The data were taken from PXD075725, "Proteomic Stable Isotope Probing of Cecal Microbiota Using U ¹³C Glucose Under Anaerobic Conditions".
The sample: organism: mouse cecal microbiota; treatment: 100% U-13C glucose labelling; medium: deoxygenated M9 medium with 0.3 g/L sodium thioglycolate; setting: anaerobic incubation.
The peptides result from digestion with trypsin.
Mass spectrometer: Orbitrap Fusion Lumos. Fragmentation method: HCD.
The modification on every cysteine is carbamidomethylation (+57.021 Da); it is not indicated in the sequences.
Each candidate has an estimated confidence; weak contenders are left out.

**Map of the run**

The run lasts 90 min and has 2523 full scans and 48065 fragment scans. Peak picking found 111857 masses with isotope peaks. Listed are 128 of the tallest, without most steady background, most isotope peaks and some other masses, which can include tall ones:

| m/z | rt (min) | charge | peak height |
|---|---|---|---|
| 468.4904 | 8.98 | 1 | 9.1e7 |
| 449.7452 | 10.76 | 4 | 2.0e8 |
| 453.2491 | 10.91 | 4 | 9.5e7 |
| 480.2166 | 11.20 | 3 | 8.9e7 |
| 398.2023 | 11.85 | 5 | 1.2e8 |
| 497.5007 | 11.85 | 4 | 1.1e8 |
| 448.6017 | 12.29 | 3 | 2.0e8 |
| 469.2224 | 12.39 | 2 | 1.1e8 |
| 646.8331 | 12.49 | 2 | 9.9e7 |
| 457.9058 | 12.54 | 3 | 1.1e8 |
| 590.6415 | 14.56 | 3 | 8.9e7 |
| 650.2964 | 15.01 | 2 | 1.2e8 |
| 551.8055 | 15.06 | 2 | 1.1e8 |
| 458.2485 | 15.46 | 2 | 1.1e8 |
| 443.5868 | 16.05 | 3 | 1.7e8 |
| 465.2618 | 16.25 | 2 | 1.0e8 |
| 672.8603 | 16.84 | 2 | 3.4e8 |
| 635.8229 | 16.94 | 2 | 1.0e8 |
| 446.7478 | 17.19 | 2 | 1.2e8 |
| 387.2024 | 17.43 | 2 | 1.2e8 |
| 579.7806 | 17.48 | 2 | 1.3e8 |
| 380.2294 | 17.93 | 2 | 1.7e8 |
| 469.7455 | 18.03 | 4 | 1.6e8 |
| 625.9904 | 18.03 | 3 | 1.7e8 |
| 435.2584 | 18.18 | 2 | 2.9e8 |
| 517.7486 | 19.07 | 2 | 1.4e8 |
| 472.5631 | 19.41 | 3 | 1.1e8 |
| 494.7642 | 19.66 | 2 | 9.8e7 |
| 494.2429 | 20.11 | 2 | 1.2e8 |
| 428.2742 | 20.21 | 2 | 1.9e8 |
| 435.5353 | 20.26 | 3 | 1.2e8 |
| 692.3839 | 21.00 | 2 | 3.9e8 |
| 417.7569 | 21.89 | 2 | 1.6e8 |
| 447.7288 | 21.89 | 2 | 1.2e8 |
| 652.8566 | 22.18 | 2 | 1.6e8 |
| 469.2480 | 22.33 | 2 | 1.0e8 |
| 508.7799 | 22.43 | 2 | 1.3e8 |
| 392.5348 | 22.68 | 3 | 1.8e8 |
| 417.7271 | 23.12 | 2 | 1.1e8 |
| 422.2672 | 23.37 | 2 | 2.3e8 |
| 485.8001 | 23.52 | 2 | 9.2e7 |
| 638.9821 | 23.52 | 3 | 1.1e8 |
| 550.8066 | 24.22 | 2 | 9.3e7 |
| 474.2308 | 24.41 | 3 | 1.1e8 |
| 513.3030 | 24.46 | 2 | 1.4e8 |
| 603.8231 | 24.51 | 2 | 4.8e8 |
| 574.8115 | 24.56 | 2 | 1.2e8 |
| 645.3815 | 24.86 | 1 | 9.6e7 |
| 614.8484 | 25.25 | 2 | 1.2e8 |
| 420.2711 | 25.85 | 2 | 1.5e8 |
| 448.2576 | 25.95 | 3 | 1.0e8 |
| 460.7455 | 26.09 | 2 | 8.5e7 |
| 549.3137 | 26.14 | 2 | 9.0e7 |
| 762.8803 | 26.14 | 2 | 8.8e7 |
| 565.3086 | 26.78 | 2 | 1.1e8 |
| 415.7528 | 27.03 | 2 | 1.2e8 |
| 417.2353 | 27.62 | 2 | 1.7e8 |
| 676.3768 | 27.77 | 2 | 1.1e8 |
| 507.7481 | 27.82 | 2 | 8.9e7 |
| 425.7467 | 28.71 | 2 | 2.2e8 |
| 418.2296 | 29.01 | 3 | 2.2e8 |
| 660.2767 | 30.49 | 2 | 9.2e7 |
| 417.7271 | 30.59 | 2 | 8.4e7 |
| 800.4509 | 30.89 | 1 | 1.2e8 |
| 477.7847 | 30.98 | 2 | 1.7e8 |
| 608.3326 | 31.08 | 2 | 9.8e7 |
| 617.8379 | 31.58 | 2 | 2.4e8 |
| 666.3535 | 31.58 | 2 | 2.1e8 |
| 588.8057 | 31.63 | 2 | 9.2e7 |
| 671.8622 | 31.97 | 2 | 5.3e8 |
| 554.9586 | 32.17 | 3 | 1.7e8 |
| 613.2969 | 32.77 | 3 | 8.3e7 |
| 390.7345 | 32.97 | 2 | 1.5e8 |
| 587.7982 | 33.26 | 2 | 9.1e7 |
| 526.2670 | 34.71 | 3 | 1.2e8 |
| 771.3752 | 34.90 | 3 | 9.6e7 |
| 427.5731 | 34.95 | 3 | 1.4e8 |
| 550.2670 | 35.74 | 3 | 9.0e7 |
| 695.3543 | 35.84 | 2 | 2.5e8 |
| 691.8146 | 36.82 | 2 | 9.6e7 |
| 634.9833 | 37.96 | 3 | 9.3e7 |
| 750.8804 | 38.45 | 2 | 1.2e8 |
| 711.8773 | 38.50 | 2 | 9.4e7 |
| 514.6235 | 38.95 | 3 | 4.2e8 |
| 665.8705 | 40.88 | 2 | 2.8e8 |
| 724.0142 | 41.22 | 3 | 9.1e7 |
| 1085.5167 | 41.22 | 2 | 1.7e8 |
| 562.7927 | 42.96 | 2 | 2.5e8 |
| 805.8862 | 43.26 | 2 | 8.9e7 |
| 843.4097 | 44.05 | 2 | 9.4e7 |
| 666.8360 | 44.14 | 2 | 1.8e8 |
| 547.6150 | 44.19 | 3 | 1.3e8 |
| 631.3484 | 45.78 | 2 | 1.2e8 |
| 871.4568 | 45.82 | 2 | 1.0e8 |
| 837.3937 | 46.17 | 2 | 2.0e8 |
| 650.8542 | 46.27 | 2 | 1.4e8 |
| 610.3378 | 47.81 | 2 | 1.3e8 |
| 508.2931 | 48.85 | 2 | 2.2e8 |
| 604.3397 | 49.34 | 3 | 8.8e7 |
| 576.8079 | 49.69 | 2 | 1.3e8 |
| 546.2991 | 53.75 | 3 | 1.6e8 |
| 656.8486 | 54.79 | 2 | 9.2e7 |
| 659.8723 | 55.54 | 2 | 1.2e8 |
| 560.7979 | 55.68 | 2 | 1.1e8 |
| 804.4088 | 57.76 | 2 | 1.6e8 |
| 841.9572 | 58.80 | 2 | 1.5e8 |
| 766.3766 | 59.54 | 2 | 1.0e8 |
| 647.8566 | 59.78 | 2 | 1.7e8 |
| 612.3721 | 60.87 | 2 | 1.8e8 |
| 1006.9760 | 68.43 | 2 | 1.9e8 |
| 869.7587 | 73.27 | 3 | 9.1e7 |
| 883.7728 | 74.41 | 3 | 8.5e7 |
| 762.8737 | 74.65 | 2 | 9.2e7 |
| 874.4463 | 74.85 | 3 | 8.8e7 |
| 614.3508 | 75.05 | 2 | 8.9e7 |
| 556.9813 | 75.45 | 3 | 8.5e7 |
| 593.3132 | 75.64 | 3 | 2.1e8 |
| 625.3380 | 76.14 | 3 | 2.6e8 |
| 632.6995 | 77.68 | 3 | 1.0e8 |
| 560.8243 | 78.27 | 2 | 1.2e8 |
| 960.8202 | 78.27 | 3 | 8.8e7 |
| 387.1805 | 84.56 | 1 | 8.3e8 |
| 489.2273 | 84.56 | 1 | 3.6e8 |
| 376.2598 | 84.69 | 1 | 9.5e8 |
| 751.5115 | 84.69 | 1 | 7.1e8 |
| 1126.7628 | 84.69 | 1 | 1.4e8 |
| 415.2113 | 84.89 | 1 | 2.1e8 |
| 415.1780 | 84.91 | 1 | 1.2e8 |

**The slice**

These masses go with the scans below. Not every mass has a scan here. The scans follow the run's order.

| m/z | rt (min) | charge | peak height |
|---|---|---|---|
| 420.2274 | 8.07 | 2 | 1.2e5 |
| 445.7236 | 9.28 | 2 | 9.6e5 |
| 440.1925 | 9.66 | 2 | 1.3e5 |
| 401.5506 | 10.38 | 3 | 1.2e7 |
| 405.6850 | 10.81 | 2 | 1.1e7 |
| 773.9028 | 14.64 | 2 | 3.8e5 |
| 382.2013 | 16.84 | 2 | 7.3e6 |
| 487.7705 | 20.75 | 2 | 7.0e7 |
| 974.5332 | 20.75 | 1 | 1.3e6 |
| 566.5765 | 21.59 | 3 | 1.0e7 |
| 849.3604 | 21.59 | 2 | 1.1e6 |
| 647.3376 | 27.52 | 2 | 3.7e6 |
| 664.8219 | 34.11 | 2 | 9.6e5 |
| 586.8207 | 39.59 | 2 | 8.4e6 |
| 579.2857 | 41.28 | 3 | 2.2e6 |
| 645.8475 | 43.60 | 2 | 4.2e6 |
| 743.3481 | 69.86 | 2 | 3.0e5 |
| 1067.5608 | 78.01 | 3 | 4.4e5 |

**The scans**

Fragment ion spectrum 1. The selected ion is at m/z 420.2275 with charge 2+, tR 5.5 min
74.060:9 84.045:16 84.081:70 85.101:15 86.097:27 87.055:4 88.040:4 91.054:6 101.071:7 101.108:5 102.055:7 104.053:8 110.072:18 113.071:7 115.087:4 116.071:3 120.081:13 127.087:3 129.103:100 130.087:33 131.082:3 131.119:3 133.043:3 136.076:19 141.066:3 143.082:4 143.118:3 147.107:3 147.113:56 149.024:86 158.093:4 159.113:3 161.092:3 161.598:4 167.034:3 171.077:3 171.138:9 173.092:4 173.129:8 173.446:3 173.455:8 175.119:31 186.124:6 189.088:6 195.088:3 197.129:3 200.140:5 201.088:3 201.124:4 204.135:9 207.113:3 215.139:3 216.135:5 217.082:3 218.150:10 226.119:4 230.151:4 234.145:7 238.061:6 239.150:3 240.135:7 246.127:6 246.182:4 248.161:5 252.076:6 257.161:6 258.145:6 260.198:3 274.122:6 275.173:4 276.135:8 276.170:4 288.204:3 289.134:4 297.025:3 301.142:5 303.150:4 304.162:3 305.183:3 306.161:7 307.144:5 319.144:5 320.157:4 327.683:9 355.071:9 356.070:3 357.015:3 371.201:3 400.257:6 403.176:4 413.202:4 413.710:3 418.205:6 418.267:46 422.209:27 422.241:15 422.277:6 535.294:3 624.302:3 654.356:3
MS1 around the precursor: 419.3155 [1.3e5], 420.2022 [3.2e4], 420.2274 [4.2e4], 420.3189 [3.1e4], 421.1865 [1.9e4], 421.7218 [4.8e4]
Best hit: no peptide assigned

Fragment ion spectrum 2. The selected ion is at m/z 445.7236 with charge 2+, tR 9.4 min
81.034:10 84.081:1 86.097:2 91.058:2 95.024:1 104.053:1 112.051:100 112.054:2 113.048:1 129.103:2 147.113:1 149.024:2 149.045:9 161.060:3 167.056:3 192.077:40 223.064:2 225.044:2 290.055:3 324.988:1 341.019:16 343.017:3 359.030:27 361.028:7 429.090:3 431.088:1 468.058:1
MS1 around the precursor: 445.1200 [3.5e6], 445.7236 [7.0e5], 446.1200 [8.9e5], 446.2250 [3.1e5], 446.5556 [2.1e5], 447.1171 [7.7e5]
Best hit: no confident match

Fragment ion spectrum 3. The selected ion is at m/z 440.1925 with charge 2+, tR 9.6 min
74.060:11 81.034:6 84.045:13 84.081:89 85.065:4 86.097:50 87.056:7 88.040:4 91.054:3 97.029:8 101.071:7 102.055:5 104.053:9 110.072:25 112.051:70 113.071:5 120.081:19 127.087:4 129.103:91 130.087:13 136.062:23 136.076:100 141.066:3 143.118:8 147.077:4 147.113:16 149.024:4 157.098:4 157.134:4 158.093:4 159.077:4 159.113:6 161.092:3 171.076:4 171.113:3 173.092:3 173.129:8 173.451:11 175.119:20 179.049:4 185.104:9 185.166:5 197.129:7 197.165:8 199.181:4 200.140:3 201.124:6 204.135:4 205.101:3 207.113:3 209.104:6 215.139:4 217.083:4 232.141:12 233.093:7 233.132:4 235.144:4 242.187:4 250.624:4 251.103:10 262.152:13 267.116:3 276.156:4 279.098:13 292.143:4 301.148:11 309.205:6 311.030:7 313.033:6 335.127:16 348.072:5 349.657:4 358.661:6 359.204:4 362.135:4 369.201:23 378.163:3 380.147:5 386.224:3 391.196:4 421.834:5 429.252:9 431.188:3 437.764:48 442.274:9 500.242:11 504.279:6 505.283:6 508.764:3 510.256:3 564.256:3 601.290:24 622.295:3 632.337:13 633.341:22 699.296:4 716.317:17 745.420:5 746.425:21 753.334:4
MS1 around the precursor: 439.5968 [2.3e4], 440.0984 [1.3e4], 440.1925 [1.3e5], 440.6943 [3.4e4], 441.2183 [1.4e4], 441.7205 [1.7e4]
Best hit: YDTMHGR (confidence 85%); or other (confidence 15%)
Fragment annotation:
ion	m/z
Y immonium	136.076
H immonium	110.072
y5	601.290
y3	369.201
y1	175.119
y6	716.317
b2	279.098
y2	232.141
y4	500.242
y5++	301.148
T immonium	74.060
a2	251.103
M immonium	104.053
y6++	358.661
b3	380.147
y1-NH3	158.093
y5-H2O++	292.143
D immonium	88.040
b3-H2O	362.135
y4++	250.624
y6-H2O++	349.657
y6-NH3	699.296
precursor-H2O++	431.188

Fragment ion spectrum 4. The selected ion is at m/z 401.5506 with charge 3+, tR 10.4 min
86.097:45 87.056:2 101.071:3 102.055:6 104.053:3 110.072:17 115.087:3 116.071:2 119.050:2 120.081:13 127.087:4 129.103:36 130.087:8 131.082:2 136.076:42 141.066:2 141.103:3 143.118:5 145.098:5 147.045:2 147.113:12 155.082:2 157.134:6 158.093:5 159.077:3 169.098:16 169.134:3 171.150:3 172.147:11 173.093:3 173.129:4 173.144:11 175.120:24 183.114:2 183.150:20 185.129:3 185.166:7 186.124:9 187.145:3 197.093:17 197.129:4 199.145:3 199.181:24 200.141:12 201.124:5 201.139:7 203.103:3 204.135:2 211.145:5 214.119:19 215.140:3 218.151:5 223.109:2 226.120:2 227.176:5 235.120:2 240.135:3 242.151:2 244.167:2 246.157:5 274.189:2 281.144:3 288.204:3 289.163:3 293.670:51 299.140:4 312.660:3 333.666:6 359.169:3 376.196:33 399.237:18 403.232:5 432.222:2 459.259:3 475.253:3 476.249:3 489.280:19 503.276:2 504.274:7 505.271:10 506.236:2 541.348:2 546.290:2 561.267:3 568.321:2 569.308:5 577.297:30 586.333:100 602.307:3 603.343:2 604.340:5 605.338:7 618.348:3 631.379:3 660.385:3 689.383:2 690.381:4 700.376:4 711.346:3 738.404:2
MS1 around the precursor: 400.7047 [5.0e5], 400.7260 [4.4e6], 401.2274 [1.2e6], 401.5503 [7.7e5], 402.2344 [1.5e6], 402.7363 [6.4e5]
Best hit: KAASAEVAADAAK (confidence 50%); or TISPRSGEEVK (confidence 5%); or other (confidence 45%)
The fragments do not clearly separate these candidates.
Fragment annotation (best match):
ion	m/z
y1-H2O	129.103
y1	147.113
b2	200.141
a2	172.147
y1-NH3	130.087
E immonium	102.055
y2	218.151
y3++	145.098
y2-NH3	201.124
b3-H2O++	127.087
y5	475.253
y6	546.290
b2-NH3	183.114

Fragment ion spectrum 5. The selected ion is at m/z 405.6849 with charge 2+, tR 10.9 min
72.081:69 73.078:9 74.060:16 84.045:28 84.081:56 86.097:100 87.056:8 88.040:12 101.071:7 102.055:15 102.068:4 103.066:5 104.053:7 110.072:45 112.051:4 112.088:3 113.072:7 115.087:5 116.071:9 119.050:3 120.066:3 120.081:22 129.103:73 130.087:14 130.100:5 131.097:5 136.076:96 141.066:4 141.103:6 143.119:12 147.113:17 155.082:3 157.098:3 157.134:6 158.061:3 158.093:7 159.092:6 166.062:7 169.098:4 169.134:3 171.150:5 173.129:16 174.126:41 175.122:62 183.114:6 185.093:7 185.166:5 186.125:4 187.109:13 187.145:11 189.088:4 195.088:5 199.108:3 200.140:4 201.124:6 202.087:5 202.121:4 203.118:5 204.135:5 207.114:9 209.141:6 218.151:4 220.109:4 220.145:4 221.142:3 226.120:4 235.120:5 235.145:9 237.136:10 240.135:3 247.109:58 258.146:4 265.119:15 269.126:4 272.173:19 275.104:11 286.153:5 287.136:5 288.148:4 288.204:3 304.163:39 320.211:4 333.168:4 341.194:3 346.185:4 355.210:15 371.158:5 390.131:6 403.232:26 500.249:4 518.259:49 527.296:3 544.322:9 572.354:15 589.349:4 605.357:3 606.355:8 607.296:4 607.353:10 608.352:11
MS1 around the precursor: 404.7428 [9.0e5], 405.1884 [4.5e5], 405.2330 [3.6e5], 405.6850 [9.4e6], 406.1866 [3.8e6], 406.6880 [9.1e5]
Best hit: no reliable match

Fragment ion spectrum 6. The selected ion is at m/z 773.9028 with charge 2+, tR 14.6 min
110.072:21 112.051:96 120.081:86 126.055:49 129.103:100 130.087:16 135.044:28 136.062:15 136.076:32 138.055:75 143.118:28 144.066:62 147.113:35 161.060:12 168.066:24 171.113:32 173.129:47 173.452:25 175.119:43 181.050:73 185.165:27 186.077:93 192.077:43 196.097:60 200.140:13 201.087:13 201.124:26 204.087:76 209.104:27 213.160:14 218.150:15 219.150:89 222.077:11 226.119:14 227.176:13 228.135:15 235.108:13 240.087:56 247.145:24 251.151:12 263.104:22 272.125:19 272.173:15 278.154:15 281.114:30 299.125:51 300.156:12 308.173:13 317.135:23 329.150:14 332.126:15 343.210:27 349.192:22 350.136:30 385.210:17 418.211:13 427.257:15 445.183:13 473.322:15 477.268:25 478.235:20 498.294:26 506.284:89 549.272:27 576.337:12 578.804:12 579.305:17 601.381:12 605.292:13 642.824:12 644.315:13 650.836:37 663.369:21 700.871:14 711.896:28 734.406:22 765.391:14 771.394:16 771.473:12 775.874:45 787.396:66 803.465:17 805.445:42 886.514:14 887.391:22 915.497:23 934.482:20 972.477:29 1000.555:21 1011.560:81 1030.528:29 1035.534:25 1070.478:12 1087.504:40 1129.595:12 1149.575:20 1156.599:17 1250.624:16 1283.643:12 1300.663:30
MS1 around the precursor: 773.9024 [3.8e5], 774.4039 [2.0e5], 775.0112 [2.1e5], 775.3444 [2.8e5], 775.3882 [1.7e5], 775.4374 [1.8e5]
Best hit: FVGNENGEVQGIRK (confidence 90%)
Fragment annotation:
ion	m/z
y1-H2O	129.103
a2	219.150
F immonium	120.081
y12++	650.836
y1	147.113
y12	1300.663
b2	247.145
y9	1000.555
y1-NH3	130.087
y4	473.322
precursor-NH3++	765.391
y8	886.514
b4	418.211
y10	1129.595
y5	601.381
y12-NH3	1283.643

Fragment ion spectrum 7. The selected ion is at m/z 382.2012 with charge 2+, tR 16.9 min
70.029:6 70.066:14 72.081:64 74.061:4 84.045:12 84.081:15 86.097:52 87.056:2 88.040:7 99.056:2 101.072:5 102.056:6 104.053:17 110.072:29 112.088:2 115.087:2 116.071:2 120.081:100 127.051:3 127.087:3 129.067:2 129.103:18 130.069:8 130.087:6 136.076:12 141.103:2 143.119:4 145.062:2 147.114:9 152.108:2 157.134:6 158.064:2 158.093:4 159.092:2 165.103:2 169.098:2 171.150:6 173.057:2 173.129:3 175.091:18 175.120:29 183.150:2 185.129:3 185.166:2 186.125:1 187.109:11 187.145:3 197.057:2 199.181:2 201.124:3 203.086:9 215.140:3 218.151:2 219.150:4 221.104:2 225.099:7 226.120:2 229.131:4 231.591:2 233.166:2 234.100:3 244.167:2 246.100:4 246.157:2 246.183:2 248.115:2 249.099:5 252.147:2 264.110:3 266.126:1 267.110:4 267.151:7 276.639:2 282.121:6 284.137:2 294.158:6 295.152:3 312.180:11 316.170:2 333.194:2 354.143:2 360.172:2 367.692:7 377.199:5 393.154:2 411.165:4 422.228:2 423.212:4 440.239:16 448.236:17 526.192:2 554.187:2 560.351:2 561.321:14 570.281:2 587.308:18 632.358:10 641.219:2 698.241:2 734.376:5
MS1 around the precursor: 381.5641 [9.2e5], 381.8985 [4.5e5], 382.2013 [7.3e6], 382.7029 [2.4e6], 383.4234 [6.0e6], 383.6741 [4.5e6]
Best hit: MAIAMAR (confidence 80%); or MALAMAR (confidence 10%)
Leucine and isoleucine cannot be told apart here.
Fragment annotation (best match):
ion	m/z
L/I immonium	86.097
y1	175.120
a2	175.091
M immonium	104.053
y4	448.236
y5	561.321
y6	632.358
b2	203.086
y3	377.199
y1-NH3	158.093
y2-NH3	229.131
R-NH3 immonium	112.088
b3	316.170
y2	246.157
y3-NH3	360.172

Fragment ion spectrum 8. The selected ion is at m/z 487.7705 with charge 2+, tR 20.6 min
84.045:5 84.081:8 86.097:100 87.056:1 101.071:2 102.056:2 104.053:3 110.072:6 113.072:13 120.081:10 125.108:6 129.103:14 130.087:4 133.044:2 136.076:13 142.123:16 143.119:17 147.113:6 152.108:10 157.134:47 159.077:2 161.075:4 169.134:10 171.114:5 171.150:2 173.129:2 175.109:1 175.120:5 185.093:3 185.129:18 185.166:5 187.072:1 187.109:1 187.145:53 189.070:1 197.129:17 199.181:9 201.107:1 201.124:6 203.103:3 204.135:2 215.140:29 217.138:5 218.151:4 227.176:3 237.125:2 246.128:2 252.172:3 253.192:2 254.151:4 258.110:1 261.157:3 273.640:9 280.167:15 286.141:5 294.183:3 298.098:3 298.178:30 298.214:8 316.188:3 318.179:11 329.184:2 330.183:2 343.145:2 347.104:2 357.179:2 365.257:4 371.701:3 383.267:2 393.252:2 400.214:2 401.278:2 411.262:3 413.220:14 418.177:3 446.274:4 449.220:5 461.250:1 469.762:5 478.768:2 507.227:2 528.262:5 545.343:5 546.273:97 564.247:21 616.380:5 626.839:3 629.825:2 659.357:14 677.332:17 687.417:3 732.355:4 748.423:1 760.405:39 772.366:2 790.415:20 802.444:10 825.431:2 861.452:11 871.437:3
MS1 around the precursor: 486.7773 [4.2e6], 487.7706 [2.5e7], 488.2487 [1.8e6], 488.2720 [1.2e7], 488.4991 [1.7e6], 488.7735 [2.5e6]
Best hit: AILLGCEAK (confidence 98%)
Fragment annotation:
ion	m/z
L/I immonium	86.097
a2	157.134
y5	564.247
y7	790.415
b2	185.129
y6	677.332
y1-H2O	129.103
b3	298.214
K-NH3 immonium	84.081
y1	147.113
y2-NH3	201.124
E-H2O immonium	84.045
y1-NH3	130.087
y2	218.151
precursor-H2O++	478.768
E immonium	102.056
y4	507.227
C(cam) immonium	133.044
y3-H2O	329.184
GCE internal	347.104

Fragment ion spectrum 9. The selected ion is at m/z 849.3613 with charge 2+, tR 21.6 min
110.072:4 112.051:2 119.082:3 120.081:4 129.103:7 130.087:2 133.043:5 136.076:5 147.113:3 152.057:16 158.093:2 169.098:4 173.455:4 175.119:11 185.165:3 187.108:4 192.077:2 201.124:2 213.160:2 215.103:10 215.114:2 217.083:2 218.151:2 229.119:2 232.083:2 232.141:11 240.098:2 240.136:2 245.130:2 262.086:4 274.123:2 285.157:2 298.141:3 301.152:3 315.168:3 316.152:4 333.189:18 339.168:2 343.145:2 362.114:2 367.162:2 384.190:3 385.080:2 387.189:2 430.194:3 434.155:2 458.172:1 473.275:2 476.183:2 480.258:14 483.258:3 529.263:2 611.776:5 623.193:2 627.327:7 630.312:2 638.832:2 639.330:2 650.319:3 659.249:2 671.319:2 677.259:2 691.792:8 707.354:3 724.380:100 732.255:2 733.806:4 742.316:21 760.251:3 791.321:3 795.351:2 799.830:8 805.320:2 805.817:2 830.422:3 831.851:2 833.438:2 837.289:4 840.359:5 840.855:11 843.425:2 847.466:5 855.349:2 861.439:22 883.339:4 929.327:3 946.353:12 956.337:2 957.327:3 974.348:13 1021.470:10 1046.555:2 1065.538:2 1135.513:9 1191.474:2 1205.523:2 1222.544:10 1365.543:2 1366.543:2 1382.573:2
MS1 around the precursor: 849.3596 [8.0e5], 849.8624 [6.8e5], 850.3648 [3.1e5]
Best hit: VDTCSNCHPFFTGR (confidence 99%)
Fragment annotation:
ion	m/z
y6	724.380
y7	861.439
y12++	742.316
y3	333.189
y4	480.258
b8	974.348
a8	946.353
y2	232.141
precursor-NH3++	840.855
y1	175.119
y10	1222.544
y8	1021.470
b2	215.103
y9	1135.513
y13++	799.830
y11++	691.792
y5	627.327
precursor-H2O++	840.359
y10++	611.776
C(cam) immonium	133.043
TC internal	262.086
b3	316.152
b7	837.289
F immonium	120.081
a2	187.108
H immonium	110.072
y6-NH3	707.354
y13-NH3++	791.321
b3-H2O	298.141
b8-NH3	957.327
y11	1382.573
b4	476.183
y1-NH3	158.093
y10-NH3	1205.523
b6	677.259
b11 iso1	1366.543
b8-H2O	956.337
b6-H2O	659.249
y2-NH3	215.114
y7-H2O	843.425
b11	1365.543
DT internal	217.083
CSN internal	362.114
PF internal	245.130
b4-H2O	458.172

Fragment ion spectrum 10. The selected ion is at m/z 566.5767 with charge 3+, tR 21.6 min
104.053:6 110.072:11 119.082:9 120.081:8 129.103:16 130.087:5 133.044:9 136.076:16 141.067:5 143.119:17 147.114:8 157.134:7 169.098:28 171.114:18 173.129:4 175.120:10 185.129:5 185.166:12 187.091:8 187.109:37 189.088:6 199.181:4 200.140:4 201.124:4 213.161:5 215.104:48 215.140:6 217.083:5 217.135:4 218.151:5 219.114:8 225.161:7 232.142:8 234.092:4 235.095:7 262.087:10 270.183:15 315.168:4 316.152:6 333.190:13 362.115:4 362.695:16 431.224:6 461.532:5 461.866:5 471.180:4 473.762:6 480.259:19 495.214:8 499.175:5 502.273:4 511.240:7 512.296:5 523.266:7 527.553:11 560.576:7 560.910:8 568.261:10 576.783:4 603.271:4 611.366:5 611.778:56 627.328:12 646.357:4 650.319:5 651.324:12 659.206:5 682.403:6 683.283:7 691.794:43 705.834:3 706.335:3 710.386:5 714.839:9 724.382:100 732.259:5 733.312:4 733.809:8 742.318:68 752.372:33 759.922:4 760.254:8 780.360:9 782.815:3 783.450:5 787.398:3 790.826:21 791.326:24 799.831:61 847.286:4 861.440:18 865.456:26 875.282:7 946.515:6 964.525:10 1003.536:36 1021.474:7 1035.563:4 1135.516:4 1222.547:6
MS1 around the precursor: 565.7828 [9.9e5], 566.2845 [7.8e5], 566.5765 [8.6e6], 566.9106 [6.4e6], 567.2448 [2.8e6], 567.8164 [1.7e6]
The same neutral mass as scan 9, in a different charge state and at about the same time. Shared peaks include that scan's y7, y8, y9, y10, y10++, y11++, y12++ and y13++.
Best hit: VDTCSNCHPFFTGR (confidence 99%)
Fragment annotation:
ion	m/z
y6	724.382
y12++	742.318
y13++	799.831
y10++	611.778
b2	215.104
y11++	691.794
a2	187.109
y13-NH3++	791.326
y13-H2O++	790.826
y4	480.259
y7	861.440
y6++	362.695
y3	333.190
y5	627.328
H immonium	110.072
y1	175.120
TC internal	262.087
y9++	568.261
C(cam) immonium	133.044
precursor-H2O+++ iso1	560.910
y2	232.142
y12+++	495.214
F immonium	120.081
y8	1021.474
precursor-H2O+++	560.576
y8++	511.240
b3	316.152
y10	1222.547
y7++	431.224
DT-CO internal	189.088
DT internal	217.083
SNCH internal	499.175
y11+++ iso1	461.866
y11+++	461.532
y9	1135.516
TC-CO internal	234.092
CSN internal	362.115
y10-NH3++	603.271
y12-H2O++	733.312

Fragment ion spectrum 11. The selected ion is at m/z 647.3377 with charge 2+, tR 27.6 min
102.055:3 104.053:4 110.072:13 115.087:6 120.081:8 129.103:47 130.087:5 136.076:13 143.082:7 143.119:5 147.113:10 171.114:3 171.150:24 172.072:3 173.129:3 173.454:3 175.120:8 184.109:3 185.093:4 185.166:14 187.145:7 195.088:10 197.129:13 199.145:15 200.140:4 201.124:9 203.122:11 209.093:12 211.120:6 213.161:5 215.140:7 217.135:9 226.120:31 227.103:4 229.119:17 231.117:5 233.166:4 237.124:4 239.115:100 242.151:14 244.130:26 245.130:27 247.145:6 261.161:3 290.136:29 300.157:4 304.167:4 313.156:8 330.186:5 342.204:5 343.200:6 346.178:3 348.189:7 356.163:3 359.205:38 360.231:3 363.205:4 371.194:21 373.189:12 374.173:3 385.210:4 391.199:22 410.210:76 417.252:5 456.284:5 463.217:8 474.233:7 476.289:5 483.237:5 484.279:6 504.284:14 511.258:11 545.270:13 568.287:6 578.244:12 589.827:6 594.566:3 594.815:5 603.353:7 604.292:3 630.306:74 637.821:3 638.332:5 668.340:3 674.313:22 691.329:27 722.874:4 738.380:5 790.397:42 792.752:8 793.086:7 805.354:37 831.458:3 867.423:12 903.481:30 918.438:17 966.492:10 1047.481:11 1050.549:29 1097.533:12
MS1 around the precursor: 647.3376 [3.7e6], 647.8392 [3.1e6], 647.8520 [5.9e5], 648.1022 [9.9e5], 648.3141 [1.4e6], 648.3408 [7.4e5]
Best hit: DKFIVLDDNSK (confidence 99%)
Fragment annotation:
ion	m/z
y1-H2O	129.103
y7	790.397
b2-H2O	226.120
y8	903.481
y9	1050.549
y6	691.329
b2	244.130
b3	391.199
b4	504.284
y5	578.244
b3-H2O	373.189
y1	147.113
y4	463.217
F immonium	120.081
b5	603.353
y3	348.189
y10++	589.827
y1-NH3	130.087
precursor-H2O++	638.332
a4	476.289
a3	363.205
b2-NH3	227.103
b7	831.458
b3-NH3	374.173
FIV internal	360.231

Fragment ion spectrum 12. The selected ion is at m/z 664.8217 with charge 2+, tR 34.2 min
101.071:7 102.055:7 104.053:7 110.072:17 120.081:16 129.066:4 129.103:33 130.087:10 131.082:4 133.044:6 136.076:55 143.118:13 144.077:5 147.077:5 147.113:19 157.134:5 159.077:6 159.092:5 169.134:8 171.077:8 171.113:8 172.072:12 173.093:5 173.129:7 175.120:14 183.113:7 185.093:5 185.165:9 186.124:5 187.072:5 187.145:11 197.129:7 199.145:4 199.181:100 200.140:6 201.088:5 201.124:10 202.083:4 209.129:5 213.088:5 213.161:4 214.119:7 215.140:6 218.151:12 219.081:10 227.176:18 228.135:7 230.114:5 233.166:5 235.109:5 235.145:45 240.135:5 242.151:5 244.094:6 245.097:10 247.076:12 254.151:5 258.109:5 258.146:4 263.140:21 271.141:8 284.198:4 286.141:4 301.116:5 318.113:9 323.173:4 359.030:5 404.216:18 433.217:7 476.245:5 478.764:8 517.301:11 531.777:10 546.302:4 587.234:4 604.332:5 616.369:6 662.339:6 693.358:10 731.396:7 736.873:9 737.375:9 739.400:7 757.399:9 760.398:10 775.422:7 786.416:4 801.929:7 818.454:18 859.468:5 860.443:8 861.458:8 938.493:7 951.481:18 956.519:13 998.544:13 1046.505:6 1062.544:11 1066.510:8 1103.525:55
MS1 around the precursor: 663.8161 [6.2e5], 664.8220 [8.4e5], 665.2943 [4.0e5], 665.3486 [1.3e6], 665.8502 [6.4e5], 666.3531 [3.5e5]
Best hit: YVDPDTGFISSK (confidence 90%)
Fragment annotation:
ion	m/z
Y immonium	136.076
a2	235.145
y1-H2O	129.103
b2	263.140
y1	147.113
y9	951.481
F immonium	120.081
y1-NH3	130.087
y10	1066.510
y7	739.400
y9++	476.245

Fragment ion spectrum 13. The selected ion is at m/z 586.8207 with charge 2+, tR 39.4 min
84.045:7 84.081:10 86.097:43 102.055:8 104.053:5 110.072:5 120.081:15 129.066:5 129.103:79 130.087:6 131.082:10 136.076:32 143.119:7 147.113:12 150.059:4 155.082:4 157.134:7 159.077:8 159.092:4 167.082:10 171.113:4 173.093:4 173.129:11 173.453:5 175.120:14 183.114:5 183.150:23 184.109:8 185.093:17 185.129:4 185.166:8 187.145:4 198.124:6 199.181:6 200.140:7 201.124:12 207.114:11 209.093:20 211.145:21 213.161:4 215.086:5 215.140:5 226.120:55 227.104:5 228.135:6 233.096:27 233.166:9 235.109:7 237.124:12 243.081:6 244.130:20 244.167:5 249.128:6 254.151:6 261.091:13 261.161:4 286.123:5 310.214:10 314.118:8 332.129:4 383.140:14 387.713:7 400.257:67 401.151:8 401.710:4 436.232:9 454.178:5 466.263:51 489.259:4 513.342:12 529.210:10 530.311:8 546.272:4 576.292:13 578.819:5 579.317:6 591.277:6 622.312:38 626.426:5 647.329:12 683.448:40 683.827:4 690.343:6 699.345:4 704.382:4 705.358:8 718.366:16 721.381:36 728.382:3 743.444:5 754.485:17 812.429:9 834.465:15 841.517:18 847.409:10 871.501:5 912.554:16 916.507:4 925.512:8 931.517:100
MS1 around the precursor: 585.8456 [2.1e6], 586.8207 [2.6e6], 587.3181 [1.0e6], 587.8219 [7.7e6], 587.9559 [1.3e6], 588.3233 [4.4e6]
Best hit: EMASAGLIPGVK (confidence 99%)
Fragment annotation:
ion	m/z
y1-H2O	129.103
y4	400.257
L/I immonium	86.097
y7	683.448
a2	233.096
y9	841.517
y8	754.485
y10	912.554
b2	261.091
y5	513.342
y1	147.113
K-NH3 immonium	84.081
b6-H2O	529.210
b3-H2O	314.118
a1	102.055
b4-H2O	401.151
E-H2O immonium	84.045
b2-H2O	243.081
PGV internal	254.151
y1-NH3	130.087
M immonium	104.053
y6	626.426
b3	332.129

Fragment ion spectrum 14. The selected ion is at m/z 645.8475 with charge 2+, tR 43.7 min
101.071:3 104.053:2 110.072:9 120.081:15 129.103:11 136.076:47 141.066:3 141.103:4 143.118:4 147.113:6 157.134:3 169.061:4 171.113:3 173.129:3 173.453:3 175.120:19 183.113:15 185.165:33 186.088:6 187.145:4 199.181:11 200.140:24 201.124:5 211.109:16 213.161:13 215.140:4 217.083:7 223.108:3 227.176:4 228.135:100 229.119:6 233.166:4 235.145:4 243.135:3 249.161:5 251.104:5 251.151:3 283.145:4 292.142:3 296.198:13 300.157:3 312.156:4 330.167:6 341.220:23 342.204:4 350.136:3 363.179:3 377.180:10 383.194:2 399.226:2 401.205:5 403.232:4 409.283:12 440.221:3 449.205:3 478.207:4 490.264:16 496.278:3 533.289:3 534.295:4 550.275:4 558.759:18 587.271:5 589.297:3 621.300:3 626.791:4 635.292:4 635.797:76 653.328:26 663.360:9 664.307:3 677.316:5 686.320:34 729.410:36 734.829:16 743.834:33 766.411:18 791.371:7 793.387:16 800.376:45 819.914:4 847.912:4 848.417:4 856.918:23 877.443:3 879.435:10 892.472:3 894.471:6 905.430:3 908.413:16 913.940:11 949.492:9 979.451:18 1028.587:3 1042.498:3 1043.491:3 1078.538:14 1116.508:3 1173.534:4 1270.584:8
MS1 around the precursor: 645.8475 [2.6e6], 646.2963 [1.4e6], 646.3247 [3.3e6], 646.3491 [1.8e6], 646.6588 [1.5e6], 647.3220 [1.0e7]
Best hit: VIEGYPVLMNR (confidence 99%)
Fragment annotation:
ion	m/z
Y immonium	136.076
y6	729.410
a2	185.165
y1	175.120
y9	1078.538
b2	213.161
y8	949.492
b3	342.204
y7	892.472
y4	533.289
M immonium	104.053
b4	399.226
Likely co-fragmented peptide: LHNQGITDYQLYISDR, 3+, precursor 645.99. Ions: b2 251.151, y3 377.180, y4 490.264, b5 550.275, y5 653.328, b6 663.360, y6 766.411, b8 879.435, y7 894.471, b9 1042.498

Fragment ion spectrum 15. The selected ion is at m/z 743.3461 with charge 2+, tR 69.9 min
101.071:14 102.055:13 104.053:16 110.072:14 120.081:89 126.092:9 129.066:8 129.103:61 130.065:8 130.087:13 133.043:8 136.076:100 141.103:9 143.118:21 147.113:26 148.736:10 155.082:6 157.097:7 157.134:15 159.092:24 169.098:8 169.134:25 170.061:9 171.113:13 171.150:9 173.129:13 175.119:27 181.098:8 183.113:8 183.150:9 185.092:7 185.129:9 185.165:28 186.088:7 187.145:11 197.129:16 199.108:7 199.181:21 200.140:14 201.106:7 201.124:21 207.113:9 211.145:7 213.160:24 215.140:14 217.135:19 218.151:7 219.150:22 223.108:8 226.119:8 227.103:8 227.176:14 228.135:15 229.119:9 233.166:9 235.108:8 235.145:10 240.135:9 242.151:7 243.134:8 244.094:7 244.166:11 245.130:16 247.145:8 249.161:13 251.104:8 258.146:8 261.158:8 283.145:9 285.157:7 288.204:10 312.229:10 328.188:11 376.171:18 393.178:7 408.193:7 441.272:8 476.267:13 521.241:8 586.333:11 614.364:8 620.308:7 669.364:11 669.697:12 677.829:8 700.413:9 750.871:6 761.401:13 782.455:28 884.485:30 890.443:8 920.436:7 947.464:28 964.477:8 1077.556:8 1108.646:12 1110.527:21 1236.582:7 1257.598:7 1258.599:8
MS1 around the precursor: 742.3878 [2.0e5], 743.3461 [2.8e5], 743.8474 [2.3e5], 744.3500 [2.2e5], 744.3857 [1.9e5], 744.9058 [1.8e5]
Best hit: MPFYGEGLDGLMR (confidence 99%)
Fragment annotation:
ion	m/z
Y immonium	136.076
F immonium	120.081
y9	947.464
y1	175.119
y10	1110.527
b3	376.171
M immonium	104.053
y4	476.267
E immonium	102.055
y7	761.401
y8	890.443
y11 iso1	1258.599
y12++	677.829
a2	201.106
GEG internal	244.094
y11	1257.598
PFY internal	408.193

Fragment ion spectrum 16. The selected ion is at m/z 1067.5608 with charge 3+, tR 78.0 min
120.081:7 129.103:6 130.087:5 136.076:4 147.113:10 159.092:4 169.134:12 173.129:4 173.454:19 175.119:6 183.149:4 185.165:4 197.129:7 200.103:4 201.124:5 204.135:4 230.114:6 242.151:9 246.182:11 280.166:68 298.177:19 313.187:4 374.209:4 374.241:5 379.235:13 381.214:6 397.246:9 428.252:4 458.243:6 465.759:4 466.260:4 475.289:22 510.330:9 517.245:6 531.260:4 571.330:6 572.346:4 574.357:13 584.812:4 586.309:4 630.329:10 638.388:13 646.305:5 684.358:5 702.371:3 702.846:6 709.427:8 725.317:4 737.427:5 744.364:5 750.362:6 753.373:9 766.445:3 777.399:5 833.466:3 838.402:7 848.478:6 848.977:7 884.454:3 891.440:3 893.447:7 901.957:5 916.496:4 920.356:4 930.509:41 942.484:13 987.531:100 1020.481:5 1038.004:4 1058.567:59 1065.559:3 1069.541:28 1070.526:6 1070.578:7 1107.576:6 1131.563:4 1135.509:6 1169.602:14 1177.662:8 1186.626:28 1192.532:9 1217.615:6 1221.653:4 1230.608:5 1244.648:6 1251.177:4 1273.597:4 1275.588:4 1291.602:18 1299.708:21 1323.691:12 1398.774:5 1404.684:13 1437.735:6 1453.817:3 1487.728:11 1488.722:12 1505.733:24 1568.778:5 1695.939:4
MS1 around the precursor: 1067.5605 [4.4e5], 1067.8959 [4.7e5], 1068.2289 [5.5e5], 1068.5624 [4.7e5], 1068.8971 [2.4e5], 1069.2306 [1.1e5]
Best hit: VGMTQIFNEDGVLTPVTVLQAGPCVVTQVK (confidence 99%)
Fragment annotation:
ion	m/z
y9	987.531
TPV-H2O internal	280.166
y10	1058.567
y8	930.509
y11	1186.626
b14	1505.733
y4	475.289
y12	1299.708
TPV internal	298.177
b12	1291.602
y11-NH3	1169.602
b13	1404.684
PVTVLQ internal	638.388
y5	574.357
b14-H2O iso1	1488.722
PV-CO internal	169.134
y2	246.182
b14-H2O	1487.728
b6	630.329
y1	147.113
QI internal	242.151
PVTV internal	397.246
b11	1192.532
PVTVL internal	510.330
PV internal	197.129
F immonium	120.081
y16++ iso1	848.977
b10	1135.509
a2	129.103
b5	517.245
TQ internal	230.114
y16++	848.478
VT internal	201.124
y1-NH3	130.087
y3	374.241
b9	1020.481
b7	777.399
y13	1398.774
LQA internal	313.187
y8++ iso1	466.260
VT-CO internal	173.129
VVTQ internal	428.252
b12-H2O	1273.597
y11-H2O++	584.812
QA internal	200.103
y8++	465.759
y16	1695.939
b8	891.440

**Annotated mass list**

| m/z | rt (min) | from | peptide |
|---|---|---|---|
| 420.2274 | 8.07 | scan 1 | unassigned |
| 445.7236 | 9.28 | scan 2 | unassigned |
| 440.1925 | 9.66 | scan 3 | YDTMHGR |
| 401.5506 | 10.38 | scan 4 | KAASAEVAADAAK (uncertain) |
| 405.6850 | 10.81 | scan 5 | unassigned |
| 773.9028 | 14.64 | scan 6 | FVGNENGEVQGIRK |
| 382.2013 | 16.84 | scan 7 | MAIAMAR (I or L uncertain) |
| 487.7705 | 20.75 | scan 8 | AILLGCEAK |
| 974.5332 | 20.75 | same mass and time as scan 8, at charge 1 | AILLGCEAK |
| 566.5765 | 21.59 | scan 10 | VDTCSNCHPFFTGR |
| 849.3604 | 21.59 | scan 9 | VDTCSNCHPFFTGR |
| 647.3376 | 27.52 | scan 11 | DKFIVLDDNSK |
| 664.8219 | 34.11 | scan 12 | YVDPDTGFISSK |
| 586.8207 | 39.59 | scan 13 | EMASAGLIPGVK |
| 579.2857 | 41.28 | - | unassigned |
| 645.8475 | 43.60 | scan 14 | VIEGYPVLMNR |
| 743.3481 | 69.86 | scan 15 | MPFYGEGLDGLMR |
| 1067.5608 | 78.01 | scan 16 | VGMTQIFNEDGVLTPVTVLQAGPCVVTQVK |